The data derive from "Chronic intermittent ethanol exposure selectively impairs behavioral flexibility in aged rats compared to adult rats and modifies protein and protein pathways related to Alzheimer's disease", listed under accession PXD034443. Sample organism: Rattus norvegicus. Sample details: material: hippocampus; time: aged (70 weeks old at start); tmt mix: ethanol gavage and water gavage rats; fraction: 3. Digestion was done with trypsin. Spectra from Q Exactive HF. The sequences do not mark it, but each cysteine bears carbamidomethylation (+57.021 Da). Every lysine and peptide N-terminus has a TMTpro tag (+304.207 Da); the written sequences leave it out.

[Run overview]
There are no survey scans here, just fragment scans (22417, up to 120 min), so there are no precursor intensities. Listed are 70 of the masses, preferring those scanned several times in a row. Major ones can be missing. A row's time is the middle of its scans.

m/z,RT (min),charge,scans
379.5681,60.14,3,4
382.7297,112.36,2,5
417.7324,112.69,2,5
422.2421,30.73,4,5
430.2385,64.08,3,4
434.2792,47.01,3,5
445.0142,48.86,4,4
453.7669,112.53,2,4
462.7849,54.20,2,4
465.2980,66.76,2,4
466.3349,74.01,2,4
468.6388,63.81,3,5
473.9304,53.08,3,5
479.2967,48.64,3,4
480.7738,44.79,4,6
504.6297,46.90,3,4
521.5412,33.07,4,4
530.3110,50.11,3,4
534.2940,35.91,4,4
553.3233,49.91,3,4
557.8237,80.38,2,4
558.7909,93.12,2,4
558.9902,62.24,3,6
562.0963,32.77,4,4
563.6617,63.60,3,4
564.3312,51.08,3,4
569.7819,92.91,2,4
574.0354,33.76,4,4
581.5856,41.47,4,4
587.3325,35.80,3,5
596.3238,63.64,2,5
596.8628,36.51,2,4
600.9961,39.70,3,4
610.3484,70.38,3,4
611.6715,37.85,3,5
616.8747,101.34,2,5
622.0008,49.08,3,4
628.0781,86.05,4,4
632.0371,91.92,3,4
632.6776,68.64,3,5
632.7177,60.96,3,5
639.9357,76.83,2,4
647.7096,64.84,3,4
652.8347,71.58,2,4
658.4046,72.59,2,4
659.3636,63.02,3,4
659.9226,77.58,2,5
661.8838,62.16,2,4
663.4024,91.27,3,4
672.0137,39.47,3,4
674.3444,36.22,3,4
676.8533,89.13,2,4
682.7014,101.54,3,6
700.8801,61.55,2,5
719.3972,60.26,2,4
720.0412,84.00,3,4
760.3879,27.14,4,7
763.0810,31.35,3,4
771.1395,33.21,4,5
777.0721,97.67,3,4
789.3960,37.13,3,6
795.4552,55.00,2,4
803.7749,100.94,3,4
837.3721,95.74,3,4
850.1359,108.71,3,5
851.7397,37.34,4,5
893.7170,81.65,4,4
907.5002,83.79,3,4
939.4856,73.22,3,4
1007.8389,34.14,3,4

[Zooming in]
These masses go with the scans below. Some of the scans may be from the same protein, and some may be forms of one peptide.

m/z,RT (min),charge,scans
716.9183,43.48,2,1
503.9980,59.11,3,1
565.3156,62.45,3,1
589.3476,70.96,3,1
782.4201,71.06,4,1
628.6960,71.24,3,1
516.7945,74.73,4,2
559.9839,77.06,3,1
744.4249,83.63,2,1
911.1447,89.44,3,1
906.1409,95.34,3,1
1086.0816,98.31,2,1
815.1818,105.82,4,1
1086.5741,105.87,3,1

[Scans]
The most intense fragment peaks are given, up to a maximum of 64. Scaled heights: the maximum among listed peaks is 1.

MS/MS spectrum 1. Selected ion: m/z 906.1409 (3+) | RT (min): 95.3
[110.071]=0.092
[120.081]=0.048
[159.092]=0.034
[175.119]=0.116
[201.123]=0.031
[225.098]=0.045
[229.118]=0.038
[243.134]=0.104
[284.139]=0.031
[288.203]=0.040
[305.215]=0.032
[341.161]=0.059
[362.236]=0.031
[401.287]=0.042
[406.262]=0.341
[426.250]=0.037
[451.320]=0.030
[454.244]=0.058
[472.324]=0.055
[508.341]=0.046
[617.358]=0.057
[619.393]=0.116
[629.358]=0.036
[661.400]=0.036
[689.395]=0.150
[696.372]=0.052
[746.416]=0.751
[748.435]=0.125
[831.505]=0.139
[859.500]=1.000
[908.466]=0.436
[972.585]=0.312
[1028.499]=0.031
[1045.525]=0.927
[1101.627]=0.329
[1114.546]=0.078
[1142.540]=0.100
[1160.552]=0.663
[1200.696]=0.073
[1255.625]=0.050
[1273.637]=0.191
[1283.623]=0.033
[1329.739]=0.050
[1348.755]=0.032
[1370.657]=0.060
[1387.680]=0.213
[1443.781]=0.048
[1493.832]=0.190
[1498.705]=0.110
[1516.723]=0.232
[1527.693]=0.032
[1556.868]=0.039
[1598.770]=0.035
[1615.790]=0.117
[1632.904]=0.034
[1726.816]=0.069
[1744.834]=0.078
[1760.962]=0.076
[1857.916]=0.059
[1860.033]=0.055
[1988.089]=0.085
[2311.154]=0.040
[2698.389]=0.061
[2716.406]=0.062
Match: TPWGIIEVENLN(deam)HCEFALLR (confident, 99%)
Explained peaks: {"175.119": "y(1)", "288.203": "y(2)", "401.287": "y(3)", "472.324": "y(4)", "619.393": "y(5)", "748.435": "y(6)", "908.466": "y(7)", "1045.525": "y(8)", "1160.552": "y(9)", "1273.637": "y(10)", "1387.680": "y(11)", "1516.723": "y(12)", "1615.790": "y(13)", "1744.834": "y(14)", "1857.916": "y(15)", "2311.154": "y(19)", "406.262": "b(1)", "689.395": "b(3)", "746.416": "b(4)", "859.500": "b(5)", "972.585": "b(6)", "1101.627": "b(7)", "1200.696": "b(8)", "1329.739": "b(9)", "1443.781": "b(10)", "1556.868": "b(11)", "1028.499": "y(8)-NH3", "1142.540": "y(9)-H2O", "1255.625": "y(10)-H2O", "1370.657": "y(11)-NH3", "1498.705": "y(12)-H2O", "1598.770": "y(13)-NH3", "1726.816": "y(14)-H2O", "1114.546": "b(16)-NH3++", "661.400": "a(3)", "831.505": "a(5)", "2716.406": "precursor", "201.123": "EV-CO internal", "229.118": "EV internal", "243.134": "IE internal", "284.139": "PW internal", "341.161": "PWG internal", "454.244": "PWGI internal", "696.372": "PWGIIE internal", "110.071": "imm(H)", "120.081": "imm(F)", "159.092": "imm(W)", "305.215": "whole tag"}

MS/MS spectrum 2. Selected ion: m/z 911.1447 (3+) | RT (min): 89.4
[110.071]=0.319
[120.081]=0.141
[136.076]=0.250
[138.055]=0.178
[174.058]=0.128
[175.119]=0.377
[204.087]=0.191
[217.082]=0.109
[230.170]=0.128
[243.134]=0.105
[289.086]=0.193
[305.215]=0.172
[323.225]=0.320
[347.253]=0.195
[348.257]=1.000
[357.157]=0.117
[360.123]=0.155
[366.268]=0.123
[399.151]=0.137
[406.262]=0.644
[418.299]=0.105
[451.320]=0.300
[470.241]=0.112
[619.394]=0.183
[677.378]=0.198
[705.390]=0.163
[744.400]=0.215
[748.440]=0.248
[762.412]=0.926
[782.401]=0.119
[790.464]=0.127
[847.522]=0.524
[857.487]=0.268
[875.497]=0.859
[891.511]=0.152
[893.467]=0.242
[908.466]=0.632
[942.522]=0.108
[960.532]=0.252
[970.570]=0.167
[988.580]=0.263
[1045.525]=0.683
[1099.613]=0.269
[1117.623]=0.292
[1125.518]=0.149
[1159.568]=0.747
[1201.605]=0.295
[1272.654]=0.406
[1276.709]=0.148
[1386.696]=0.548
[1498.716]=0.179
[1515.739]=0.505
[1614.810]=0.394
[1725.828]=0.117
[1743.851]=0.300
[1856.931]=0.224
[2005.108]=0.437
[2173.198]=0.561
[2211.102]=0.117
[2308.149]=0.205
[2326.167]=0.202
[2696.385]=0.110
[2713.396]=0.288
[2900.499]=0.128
Compared with scan 1, this peptide measures about 15.01 Da heavier. Shared peaks include scan 1's b(1), y(1), y(5), y(6), y(7) and y(8). Shifted by that mass: scan 1's y(19) to 2326.167.
Match: TPW(ox)GIIEVENLNHCEFALLR (tentative, 60%); TP(ox)WGIIEVENLNHCEFALLR (doubtful, 10%); something else (doubtful, 30%)
Explained peaks for the first candidate: {"175.119": "y(1)", "619.394": "y(5)", "748.440": "y(6)", "908.466": "y(7)", "1045.525": "y(8)", "1159.568": "y(9)", "1272.654": "y(10)", "1386.696": "y(11)", "1515.739": "y(12)", "1614.810": "y(13)", "1743.851": "y(14)", "1856.931": "y(15)", "2326.167": "y(19)", "406.262": "b(1)", "705.390": "b(3)", "762.412": "b(4)", "875.497": "b(5)", "988.580": "b(6)", "1117.623": "b(7)", "1498.716": "y(12)-NH3", "1725.828": "y(14)-H2O", "2211.102": "y(18)-H2O", "2308.149": "y(19)-H2O", "744.400": "b(4)-H2O", "857.487": "b(5)-H2O", "970.570": "b(6)-H2O", "1099.613": "b(7)-H2O", "243.134": "IE internal", "357.157": "PW(ox)G internal", "470.241": "PW(ox)GI internal", "110.071": "imm(H)", "120.081": "imm(F)", "305.215": "whole tag"}

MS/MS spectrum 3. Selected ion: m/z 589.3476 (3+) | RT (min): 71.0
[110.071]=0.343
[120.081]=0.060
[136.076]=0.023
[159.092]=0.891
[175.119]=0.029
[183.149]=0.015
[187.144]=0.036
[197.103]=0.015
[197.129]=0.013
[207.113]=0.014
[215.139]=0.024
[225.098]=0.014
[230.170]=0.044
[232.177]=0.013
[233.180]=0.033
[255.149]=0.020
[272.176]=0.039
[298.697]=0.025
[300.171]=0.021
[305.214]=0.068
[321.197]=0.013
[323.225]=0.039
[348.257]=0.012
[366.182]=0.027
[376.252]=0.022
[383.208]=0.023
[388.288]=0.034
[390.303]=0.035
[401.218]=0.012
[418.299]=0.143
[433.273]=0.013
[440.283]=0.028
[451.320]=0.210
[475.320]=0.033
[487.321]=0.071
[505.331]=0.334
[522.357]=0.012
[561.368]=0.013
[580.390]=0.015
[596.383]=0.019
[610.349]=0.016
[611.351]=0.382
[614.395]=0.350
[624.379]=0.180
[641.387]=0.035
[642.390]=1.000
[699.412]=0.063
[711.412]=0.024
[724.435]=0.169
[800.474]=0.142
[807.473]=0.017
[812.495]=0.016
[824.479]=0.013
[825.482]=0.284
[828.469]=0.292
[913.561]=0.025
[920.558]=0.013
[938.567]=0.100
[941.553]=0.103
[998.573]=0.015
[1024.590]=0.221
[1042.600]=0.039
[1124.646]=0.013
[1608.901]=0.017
Match: LSHWLTLCK (confident, 99%)
Explained peaks: {"451.320": "y(1)", "611.351": "y(2)", "724.435": "y(3)", "825.482": "y(4)", "938.567": "y(5)", "1124.646": "y(6)", "418.299": "b(1)", "505.331": "b(2)", "642.390": "b(3)", "828.469": "b(4)", "941.553": "b(5)", "1042.600": "b(6)", "807.473": "y(4)-H2O", "920.558": "y(5)-H2O", "487.321": "b(2)-H2O", "624.379": "b(3)-H2O", "1024.590": "b(6)-H2O", "390.303": "a(1)", "614.395": "a(3)", "800.474": "a(4)", "913.561": "a(5)", "187.144": "LT-CO internal", "197.103": "SH-CO internal", "197.129": "LT-H2O internal", "215.139": "LT internal", "225.098": "SH internal", "272.176": "WL-CO internal", "300.171": "WL internal", "383.208": "WLT-H2O internal", "401.218": "WLT internal", "110.071": "imm(H)", "159.092": "imm(W)", "305.214": "whole tag"}

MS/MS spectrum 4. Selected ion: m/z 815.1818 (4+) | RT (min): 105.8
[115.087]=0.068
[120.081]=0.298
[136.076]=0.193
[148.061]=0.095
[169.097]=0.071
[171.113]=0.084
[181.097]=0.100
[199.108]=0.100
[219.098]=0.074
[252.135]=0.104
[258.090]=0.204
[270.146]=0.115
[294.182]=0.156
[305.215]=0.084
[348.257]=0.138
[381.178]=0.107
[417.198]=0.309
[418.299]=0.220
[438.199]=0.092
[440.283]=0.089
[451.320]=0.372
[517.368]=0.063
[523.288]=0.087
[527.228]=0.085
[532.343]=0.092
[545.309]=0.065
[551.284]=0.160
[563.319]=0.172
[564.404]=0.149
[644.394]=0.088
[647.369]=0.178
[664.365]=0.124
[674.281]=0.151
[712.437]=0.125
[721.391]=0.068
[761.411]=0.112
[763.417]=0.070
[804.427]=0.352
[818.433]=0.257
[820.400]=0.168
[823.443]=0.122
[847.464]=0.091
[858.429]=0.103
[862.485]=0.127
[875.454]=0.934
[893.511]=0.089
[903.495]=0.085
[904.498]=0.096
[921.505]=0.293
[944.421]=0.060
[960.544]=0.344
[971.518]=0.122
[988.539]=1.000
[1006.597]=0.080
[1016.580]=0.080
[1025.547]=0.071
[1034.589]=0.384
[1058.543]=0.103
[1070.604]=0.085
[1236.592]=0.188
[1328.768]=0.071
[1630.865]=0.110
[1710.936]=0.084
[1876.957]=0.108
Match: LNDNGGLPPGEGLLGTVLPPVPATPCPTAE (fairly confident, 90%)
Explained peaks: {"148.061": "y(1)", "219.098": "y(2)", "417.198": "y(4)", "674.281": "y(6)", "1236.592": "y(12)", "418.299": "b(1)", "532.343": "b(2)", "647.369": "b(3)", "761.411": "b(4)", "818.433": "b(5)", "875.454": "b(6)", "988.539": "b(7)", "858.429": "b(6)-NH3", "971.518": "b(7)-NH3", "847.464": "a(6)", "960.544": "a(7)", "252.135": "PPG internal", "270.146": "PAT internal", "294.182": "PPV internal", "381.178": "PPGE internal", "438.199": "PPGEG internal", "527.228": "PATPC internal", "551.284": "PPGEGL internal", "563.319": "PPVPAT internal", "305.215": "whole tag"}

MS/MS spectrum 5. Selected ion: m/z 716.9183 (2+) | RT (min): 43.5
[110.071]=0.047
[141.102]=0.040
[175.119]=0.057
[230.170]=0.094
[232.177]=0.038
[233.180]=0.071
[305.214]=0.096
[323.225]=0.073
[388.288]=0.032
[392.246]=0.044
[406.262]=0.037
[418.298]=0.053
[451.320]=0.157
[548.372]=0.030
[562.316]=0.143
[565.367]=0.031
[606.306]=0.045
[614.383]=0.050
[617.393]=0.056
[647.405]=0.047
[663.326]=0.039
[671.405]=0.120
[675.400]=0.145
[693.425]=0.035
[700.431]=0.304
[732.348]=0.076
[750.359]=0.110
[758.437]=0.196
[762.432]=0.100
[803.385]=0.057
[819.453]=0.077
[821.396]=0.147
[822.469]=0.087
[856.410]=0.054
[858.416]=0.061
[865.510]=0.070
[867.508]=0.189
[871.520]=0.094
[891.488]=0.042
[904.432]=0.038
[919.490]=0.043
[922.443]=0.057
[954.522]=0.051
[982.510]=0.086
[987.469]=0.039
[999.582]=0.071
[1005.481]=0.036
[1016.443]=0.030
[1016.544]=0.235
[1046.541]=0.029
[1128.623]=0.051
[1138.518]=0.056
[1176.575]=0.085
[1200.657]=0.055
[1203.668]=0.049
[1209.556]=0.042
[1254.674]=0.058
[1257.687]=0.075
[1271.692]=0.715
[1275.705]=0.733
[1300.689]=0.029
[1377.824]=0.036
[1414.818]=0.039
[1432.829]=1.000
Match: EQLSGYK (confident, 99%)
Explained peaks: {"451.320": "y(1)", "614.383": "y(2)", "671.405": "y(3)", "758.437": "y(4)", "871.520": "y(5)", "999.582": "y(6)", "562.316": "b(2)", "675.400": "b(3)", "762.432": "b(4)", "819.453": "b(5)", "982.510": "b(6)", "406.262": "a(1)", "647.405": "a(3)", "954.522": "a(6)", "1432.829": "precursor", "305.214": "whole tag"}

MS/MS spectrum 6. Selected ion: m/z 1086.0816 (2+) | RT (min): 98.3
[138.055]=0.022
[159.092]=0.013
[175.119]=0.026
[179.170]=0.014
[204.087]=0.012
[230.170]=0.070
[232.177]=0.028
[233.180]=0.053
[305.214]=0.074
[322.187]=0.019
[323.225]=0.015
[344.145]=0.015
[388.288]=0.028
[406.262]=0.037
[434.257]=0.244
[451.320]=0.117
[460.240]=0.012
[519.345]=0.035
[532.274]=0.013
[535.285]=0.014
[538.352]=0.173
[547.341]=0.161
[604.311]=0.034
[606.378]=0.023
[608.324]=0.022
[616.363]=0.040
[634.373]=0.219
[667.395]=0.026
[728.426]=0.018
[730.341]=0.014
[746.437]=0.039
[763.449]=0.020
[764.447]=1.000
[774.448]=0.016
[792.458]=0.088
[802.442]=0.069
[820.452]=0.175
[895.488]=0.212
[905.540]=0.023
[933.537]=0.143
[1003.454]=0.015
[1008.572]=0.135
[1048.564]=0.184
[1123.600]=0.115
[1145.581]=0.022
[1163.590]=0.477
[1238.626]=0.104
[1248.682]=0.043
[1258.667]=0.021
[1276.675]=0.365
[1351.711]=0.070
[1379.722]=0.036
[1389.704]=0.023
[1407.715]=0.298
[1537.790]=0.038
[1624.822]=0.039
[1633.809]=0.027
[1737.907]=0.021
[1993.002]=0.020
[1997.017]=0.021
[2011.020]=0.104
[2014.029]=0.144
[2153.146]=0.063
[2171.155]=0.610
Match: ELSWLDDLMPESK (confident, 99%)
Explained peaks: {"451.320": "y(1)", "538.352": "y(2)", "667.395": "y(3)", "764.447": "y(4)", "895.488": "y(5)", "1008.572": "y(6)", "1123.600": "y(7)", "1238.626": "y(8)", "1351.711": "y(9)", "1537.790": "y(10)", "1624.822": "y(11)", "1737.907": "y(12)", "434.257": "b(1)", "547.341": "b(2)", "634.373": "b(3)", "820.452": "b(4)", "933.537": "b(5)", "1048.564": "b(6)", "1163.590": "b(7)", "1276.675": "b(8)", "1407.715": "b(9)", "1633.809": "b(11)", "746.437": "y(4)-H2O", "616.363": "b(3)-H2O", "802.442": "b(4)-H2O", "1145.581": "b(7)-H2O", "1258.667": "b(8)-H2O", "1389.704": "b(9)-H2O", "406.262": "a(1)", "519.345": "a(2)", "606.378": "a(3)", "792.458": "a(4)", "905.540": "a(5)", "1248.682": "a(8)", "1379.722": "a(9)", "2171.155": "precursor", "344.145": "LDD internal", "159.092": "imm(W)", "305.214": "whole tag"}

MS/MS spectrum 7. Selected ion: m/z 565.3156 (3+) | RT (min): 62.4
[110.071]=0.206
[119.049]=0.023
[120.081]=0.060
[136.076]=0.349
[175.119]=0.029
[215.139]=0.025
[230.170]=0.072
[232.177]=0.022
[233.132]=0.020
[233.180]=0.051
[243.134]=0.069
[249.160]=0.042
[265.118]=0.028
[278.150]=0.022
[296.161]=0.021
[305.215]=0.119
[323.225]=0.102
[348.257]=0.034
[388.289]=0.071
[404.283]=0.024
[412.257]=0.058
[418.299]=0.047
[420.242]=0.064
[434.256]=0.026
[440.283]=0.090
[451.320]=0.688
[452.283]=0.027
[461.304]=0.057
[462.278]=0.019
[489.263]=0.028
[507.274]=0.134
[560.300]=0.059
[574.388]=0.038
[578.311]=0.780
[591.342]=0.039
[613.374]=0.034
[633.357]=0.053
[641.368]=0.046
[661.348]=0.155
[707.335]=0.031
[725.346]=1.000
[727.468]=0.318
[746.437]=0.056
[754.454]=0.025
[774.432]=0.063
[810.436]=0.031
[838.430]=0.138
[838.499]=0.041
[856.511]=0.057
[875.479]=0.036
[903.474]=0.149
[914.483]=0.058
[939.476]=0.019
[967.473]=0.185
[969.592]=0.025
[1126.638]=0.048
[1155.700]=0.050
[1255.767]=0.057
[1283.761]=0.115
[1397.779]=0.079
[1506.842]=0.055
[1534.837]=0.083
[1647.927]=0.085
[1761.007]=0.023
Match: DSAM(ox)LEYLK (confident, 99%)
Explained peaks: {"451.320": "y(1)", "727.468": "y(3)", "856.511": "y(4)", "969.592": "y(5)", "420.242": "b(1)", "507.274": "b(2)", "578.311": "b(3)", "725.346": "b(4)", "838.430": "b(5)", "967.473": "b(6)", "838.499": "y(4)-H2O", "489.263": "b(2)-H2O", "560.300": "b(3)-H2O", "661.348": "b(4)-CH4SO", "707.335": "b(4)-H2O", "774.432": "b(5)-CH4SO", "903.474": "b(6)-CH4SO", "810.436": "a(5)", "939.476": "a(6)", "215.139": "LE-CO internal", "243.134": "LE internal", "136.076": "imm(Y)", "305.215": "whole tag"}

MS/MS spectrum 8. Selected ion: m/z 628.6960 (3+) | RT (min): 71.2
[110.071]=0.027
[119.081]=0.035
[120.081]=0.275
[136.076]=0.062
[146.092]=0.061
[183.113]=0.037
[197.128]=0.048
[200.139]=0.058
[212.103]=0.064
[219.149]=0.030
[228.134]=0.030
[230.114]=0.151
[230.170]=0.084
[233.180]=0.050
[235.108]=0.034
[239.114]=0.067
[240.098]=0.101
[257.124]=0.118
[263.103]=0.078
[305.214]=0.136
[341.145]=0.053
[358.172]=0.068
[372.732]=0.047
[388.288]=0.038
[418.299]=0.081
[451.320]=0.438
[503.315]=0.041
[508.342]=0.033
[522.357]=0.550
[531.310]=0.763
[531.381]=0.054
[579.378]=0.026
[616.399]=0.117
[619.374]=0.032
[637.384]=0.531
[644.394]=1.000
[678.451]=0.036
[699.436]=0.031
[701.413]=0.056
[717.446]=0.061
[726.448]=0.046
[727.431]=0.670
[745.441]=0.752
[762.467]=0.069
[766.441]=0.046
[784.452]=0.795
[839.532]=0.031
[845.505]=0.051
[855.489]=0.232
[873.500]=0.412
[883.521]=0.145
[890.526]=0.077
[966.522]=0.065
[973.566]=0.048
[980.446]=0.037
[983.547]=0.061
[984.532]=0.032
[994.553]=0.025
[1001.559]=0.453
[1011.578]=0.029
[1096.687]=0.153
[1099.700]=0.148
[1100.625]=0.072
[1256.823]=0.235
Match: PELTQQVFDAK (confident, 99%)
Explained peaks: {"451.320": "y(1)", "522.357": "y(2)", "637.384": "y(3)", "784.452": "y(4)", "883.521": "y(5)", "1011.578": "y(6)", "531.310": "b(2)", "644.394": "b(3)", "745.441": "b(4)", "873.500": "b(5)", "1001.559": "b(6)", "1100.625": "b(7)", "619.374": "y(3)-H2O", "766.441": "y(4)-H2O", "994.553": "y(6)-NH3", "727.431": "b(4)-H2O", "855.489": "b(5)-H2O", "983.547": "b(6)-H2O", "984.532": "b(6)-NH3", "503.315": "a(2)", "616.399": "a(3)", "717.446": "a(4)", "845.505": "a(5)", "973.566": "a(6)", "200.139": "QV-CO internal", "212.103": "TQ-H2O internal", "228.134": "QV internal", "230.114": "TQ internal", "235.108": "FD-CO internal", "257.124": "QQ internal", "263.103": "FD internal", "358.172": "TQQ internal", "120.081": "imm(F)", "305.214": "whole tag"}

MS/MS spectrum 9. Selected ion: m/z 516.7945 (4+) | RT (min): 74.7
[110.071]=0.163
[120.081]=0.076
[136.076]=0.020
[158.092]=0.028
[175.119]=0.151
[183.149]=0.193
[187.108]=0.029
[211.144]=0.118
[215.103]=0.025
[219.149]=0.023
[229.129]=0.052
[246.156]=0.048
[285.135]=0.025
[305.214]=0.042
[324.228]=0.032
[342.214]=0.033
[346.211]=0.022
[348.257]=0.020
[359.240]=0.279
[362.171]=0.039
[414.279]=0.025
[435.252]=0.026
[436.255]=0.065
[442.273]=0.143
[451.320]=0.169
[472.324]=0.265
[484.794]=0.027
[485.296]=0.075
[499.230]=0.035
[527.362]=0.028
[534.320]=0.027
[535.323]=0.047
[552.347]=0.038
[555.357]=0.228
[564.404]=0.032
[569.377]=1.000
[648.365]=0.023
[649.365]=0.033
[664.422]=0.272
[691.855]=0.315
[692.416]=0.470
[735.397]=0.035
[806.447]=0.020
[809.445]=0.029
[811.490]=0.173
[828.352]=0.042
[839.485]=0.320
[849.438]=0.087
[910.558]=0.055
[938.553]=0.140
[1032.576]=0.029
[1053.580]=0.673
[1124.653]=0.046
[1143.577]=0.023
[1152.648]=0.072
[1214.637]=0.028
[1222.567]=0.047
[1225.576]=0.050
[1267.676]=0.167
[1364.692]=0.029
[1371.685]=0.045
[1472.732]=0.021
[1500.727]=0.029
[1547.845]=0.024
Match: HLHFVDVDDLPIIAR (confident, 99%)
Explained peaks: {"175.119": "y(1)", "246.156": "y(2)", "359.240": "y(3)", "472.324": "y(4)", "569.377": "y(5)", "442.273": "b(1)", "555.357": "b(2)", "692.416": "b(3)", "839.485": "b(4)", "938.553": "b(5)", "1053.580": "b(6)", "1152.648": "b(7)", "1267.676": "b(8)", "691.855": "b(9)++", "158.092": "y(1)-NH3", "229.129": "y(2)-NH3", "342.214": "y(3)-NH3", "552.347": "y(5)-NH3", "1364.692": "b(9)-H2O", "414.279": "a(1)", "527.362": "a(2)", "664.422": "a(3)", "811.490": "a(4)", "910.558": "a(5)", "1124.653": "a(7)", "1032.576": "precursor++", "183.149": "LP-CO internal", "187.108": "VD-CO internal", "211.144": "LP internal", "215.103": "VD internal", "285.135": "HF internal", "324.228": "LPI internal", "362.171": "FVD internal", "499.230": "HFVD internal", "110.071": "imm(H)", "120.081": "imm(F)", "305.214": "whole tag"}

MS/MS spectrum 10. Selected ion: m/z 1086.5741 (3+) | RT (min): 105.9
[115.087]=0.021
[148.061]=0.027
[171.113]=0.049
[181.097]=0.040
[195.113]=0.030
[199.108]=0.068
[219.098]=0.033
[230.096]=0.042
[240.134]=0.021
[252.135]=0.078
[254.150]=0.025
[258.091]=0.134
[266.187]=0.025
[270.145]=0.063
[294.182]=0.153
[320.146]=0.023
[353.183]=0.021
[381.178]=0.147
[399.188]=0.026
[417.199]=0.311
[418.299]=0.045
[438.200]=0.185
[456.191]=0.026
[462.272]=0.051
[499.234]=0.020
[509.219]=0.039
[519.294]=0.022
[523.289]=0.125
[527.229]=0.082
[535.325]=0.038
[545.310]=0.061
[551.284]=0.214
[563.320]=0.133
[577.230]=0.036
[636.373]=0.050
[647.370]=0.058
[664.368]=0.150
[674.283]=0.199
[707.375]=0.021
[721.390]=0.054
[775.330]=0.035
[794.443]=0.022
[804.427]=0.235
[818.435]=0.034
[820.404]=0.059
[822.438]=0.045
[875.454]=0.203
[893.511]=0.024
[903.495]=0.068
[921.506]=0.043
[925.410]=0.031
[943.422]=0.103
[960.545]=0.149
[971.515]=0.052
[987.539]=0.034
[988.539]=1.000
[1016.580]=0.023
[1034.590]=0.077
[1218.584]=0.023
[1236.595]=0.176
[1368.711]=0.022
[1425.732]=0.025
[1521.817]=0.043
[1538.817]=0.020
The same neutral mass as scan 4, at another charge and at about the same time. Shared peaks include that scan's b(5), b(6), b(7), y(1), y(2), y(4), y(6) and y(12).
Match: LNDNGGLPPGEGLLGTVLPPVPATPCPTAE (confident, 99%)
Explained peaks: {"148.061": "y(1)", "219.098": "y(2)", "320.146": "y(3)", "417.199": "y(4)", "577.230": "y(5)", "674.283": "y(6)", "775.330": "y(7)", "943.422": "y(9)", "1236.595": "y(12)", "418.299": "b(1)", "647.370": "b(3)", "818.435": "b(5)", "875.454": "b(6)", "988.539": "b(7)", "1368.711": "b(11)", "1425.732": "b(12)", "1538.817": "b(13)", "399.188": "y(4)-H2O", "925.410": "y(9)-H2O", "1218.584": "y(12)-H2O", "971.515": "b(7)-NH3", "960.545": "a(7)", "171.113": "GL internal", "181.097": "TP-H2O internal", "195.113": "PP internal", "199.108": "TP internal", "230.096": "PC-CO internal", "252.135": "PPG internal", "258.091": "PC internal", "270.145": "PAT internal", "294.182": "PPV internal", "381.178": "PPGE internal", "438.200": "PPGEG internal", "456.191": "TPCP internal", "462.272": "PPVPA internal", "527.229": "PATPC internal", "551.284": "PPGEGL internal", "563.320": "PPVPAT internal"}

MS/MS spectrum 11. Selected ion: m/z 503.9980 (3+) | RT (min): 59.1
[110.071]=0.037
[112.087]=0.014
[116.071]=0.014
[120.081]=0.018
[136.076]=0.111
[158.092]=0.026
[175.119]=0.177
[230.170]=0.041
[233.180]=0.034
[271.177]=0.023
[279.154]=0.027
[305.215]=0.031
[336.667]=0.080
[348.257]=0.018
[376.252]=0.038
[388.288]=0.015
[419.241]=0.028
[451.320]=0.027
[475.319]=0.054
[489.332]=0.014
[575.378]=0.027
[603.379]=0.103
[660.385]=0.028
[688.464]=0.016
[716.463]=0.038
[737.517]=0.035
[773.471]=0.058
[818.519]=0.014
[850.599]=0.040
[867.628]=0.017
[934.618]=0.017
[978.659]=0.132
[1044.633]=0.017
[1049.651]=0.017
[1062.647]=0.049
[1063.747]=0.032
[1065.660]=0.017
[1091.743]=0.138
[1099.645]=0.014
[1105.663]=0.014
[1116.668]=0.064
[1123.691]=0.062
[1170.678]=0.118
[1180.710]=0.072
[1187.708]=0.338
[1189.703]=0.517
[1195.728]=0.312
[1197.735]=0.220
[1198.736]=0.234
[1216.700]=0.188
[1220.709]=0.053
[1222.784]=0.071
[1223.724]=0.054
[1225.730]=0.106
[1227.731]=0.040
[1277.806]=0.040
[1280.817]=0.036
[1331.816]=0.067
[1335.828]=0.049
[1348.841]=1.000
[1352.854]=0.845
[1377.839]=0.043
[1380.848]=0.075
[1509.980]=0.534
Match: KLQLMLR (tentative, 55%); KLQIMLR (doubtful, 35%)
Explained peaks for the first candidate: {"175.119": "y(1)", "419.241": "y(3)", "660.385": "y(5)", "773.471": "y(6)", "737.517": "b(1)", "850.599": "b(2)", "978.659": "b(3)", "1091.743": "b(4)", "1222.784": "b(5)", "158.092": "y(1)-NH3", "271.177": "y(2)-NH3", "603.379": "b(5)-NH3++", "1063.747": "a(4)", "1509.980": "precursor", "112.087": "imm(R-NH3)", "305.215": "whole tag"}

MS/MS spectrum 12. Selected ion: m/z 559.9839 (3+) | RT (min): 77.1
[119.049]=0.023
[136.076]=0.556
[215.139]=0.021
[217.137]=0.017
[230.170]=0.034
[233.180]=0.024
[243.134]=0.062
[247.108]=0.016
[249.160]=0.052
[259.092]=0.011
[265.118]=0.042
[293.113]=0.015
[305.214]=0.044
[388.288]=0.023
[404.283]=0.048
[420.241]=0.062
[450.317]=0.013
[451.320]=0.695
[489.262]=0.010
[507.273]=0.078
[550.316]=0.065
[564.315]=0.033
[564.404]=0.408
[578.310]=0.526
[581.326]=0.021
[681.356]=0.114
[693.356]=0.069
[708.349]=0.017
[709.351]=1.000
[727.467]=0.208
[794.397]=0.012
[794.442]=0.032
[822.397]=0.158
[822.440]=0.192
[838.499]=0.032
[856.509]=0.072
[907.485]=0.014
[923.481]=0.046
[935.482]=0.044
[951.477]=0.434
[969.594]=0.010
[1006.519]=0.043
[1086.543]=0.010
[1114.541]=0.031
Relative to scan 7, this peptide measures about 16.00 Da lighter. Shared peaks include scan 7's b(1), b(2), b(3), y(1), y(3), y(4) and y(5). Moved by the same mass: scan 7's b(4) to 709.351, b(5) to 822.440, b(6) to 951.477.
Match: DSAMLEYLK (confident, 99%)
Explained peaks: {"451.320": "y(1)", "564.404": "y(2)", "727.467": "y(3)", "856.509": "y(4)", "969.594": "y(5)", "420.241": "b(1)", "507.273": "b(2)", "578.310": "b(3)", "709.351": "b(4)", "822.440": "b(5)", "951.477": "b(6)", "1114.541": "b(7)", "838.499": "y(4)-H2O", "489.262": "b(2)-H2O", "550.316": "a(3)", "681.356": "a(4)", "794.442": "a(5)", "923.481": "a(6)", "1086.543": "a(7)", "215.139": "LE-CO internal", "243.134": "LE internal", "265.118": "EY-CO internal", "293.113": "EY internal", "136.076": "imm(Y)", "305.214": "whole tag"}

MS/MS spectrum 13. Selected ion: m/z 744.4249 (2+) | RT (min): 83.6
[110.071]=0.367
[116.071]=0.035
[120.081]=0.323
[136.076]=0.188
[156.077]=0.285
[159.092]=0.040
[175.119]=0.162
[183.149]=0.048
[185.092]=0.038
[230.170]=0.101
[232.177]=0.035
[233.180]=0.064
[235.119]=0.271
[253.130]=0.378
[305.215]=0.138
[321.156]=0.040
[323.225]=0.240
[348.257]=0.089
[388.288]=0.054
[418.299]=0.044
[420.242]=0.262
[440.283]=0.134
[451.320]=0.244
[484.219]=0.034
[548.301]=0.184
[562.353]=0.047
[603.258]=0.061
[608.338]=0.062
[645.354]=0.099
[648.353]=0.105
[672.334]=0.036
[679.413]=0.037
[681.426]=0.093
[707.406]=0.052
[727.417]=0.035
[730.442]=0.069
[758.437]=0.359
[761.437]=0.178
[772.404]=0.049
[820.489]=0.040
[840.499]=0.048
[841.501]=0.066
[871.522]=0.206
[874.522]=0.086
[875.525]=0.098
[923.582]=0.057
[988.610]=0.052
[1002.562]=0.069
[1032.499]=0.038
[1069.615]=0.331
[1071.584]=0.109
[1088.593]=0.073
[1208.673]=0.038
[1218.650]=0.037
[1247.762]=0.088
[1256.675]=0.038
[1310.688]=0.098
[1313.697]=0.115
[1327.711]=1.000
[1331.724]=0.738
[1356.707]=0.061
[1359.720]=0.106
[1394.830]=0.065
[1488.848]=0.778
Match: DVELLIYYR (fairly confident, 90%)
Explained peaks: {"175.119": "y(1)", "727.417": "y(5)", "840.499": "y(6)", "420.242": "b(1)", "648.353": "b(3)", "761.437": "b(4)", "874.522": "b(5)", "321.156": "y(2)-NH3", "484.219": "y(3)-NH3", "136.076": "imm(Y)", "305.215": "whole tag"}

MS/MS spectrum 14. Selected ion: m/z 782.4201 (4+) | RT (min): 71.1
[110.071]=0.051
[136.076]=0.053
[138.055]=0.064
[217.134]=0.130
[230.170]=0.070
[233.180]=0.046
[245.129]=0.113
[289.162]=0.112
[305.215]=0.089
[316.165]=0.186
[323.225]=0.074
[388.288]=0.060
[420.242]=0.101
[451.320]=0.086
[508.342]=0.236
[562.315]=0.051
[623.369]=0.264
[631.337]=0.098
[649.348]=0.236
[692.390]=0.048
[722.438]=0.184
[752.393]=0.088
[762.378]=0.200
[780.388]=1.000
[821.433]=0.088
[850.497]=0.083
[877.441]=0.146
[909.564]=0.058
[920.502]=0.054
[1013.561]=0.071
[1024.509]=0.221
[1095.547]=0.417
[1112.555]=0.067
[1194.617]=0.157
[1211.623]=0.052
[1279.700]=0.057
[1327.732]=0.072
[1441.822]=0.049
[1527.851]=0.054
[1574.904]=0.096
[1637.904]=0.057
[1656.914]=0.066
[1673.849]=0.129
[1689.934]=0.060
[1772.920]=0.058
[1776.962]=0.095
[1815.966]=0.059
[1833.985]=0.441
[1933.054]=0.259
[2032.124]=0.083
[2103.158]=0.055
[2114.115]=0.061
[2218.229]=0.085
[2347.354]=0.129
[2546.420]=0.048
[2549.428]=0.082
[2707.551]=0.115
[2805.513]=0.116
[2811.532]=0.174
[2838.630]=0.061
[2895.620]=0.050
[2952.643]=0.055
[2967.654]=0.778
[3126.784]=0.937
Match: QESMPFAVVGSDKEYQVN(deam)GK (confident, 99%)
Explained peaks: {"451.320": "y(1)", "508.342": "y(2)", "623.369": "y(3)", "722.438": "y(4)", "850.497": "y(5)", "1013.561": "y(6)", "1574.904": "y(8)", "1689.934": "y(9)", "1776.962": "y(10)", "1833.985": "y(11)", "1933.054": "y(12)", "2032.124": "y(13)", "2103.158": "y(14)", "562.315": "b(2)", "649.348": "b(3)", "780.388": "b(4)", "877.441": "b(5)", "1024.509": "b(6)", "1095.547": "b(7)", "1194.617": "b(8)", "2114.115": "b(14)", "1815.966": "y(11)-H2O", "631.337": "b(3)-H2O", "762.378": "b(4)-H2O", "752.393": "a(4)", "217.134": "PF-CO internal", "245.129": "PF internal", "316.165": "PFA internal", "692.390": "GSDK internal", "136.076": "imm(Y)", "305.215": "whole tag"}

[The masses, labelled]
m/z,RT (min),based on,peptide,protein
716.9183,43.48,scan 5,EQLSGYK,Taok2
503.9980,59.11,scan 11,KLQLMLR (I or L uncertain),Rabep1
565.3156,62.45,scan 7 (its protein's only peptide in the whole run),DSAM(ox)LEYLK,Ezr (rests on one peptide)
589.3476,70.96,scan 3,LSHWLTLCK,Heatr5b
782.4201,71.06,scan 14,QESMPFAVVGSDKEYQVN(deam)GK,Septin3
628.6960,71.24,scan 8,PELTQQVFDAK,Tubb5
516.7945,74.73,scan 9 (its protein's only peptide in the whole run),HLHFVDVDDLPIIAR,Vwa1 (rests on one peptide)
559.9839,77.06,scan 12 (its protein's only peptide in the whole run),DSAMLEYLK,Ezr (rests on one peptide)
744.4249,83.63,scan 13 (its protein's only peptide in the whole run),DVELLIYYR,Vwa5a (rests on one peptide)
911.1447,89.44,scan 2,TPW(ox)GIIEVENLNHCEFALLR (uncertain),"Septin3, if the peptide is right"
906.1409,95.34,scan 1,TPWGIIEVENLN(deam)HCEFALLR,Septin3
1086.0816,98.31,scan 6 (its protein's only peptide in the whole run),ELSWLDDLMPESK,Slc4a10 (or a close relative) (rests on one peptide)
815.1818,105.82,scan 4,LNDNGGLPPGEGLLGTVLPPVPATPCPTAE,Septin3
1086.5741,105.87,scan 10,LNDNGGLPPGEGLLGTVLPPVPATPCPTAE,Septin3

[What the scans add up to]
- Scans 1, 4, 10 and 14: 3 peptides of Neuronal-specific septin-3 (Septin3, Q9WU34). These scans cover residues 256-275, 282-301 and 329-358 of its 358 residues. Scan 2 may belong here too.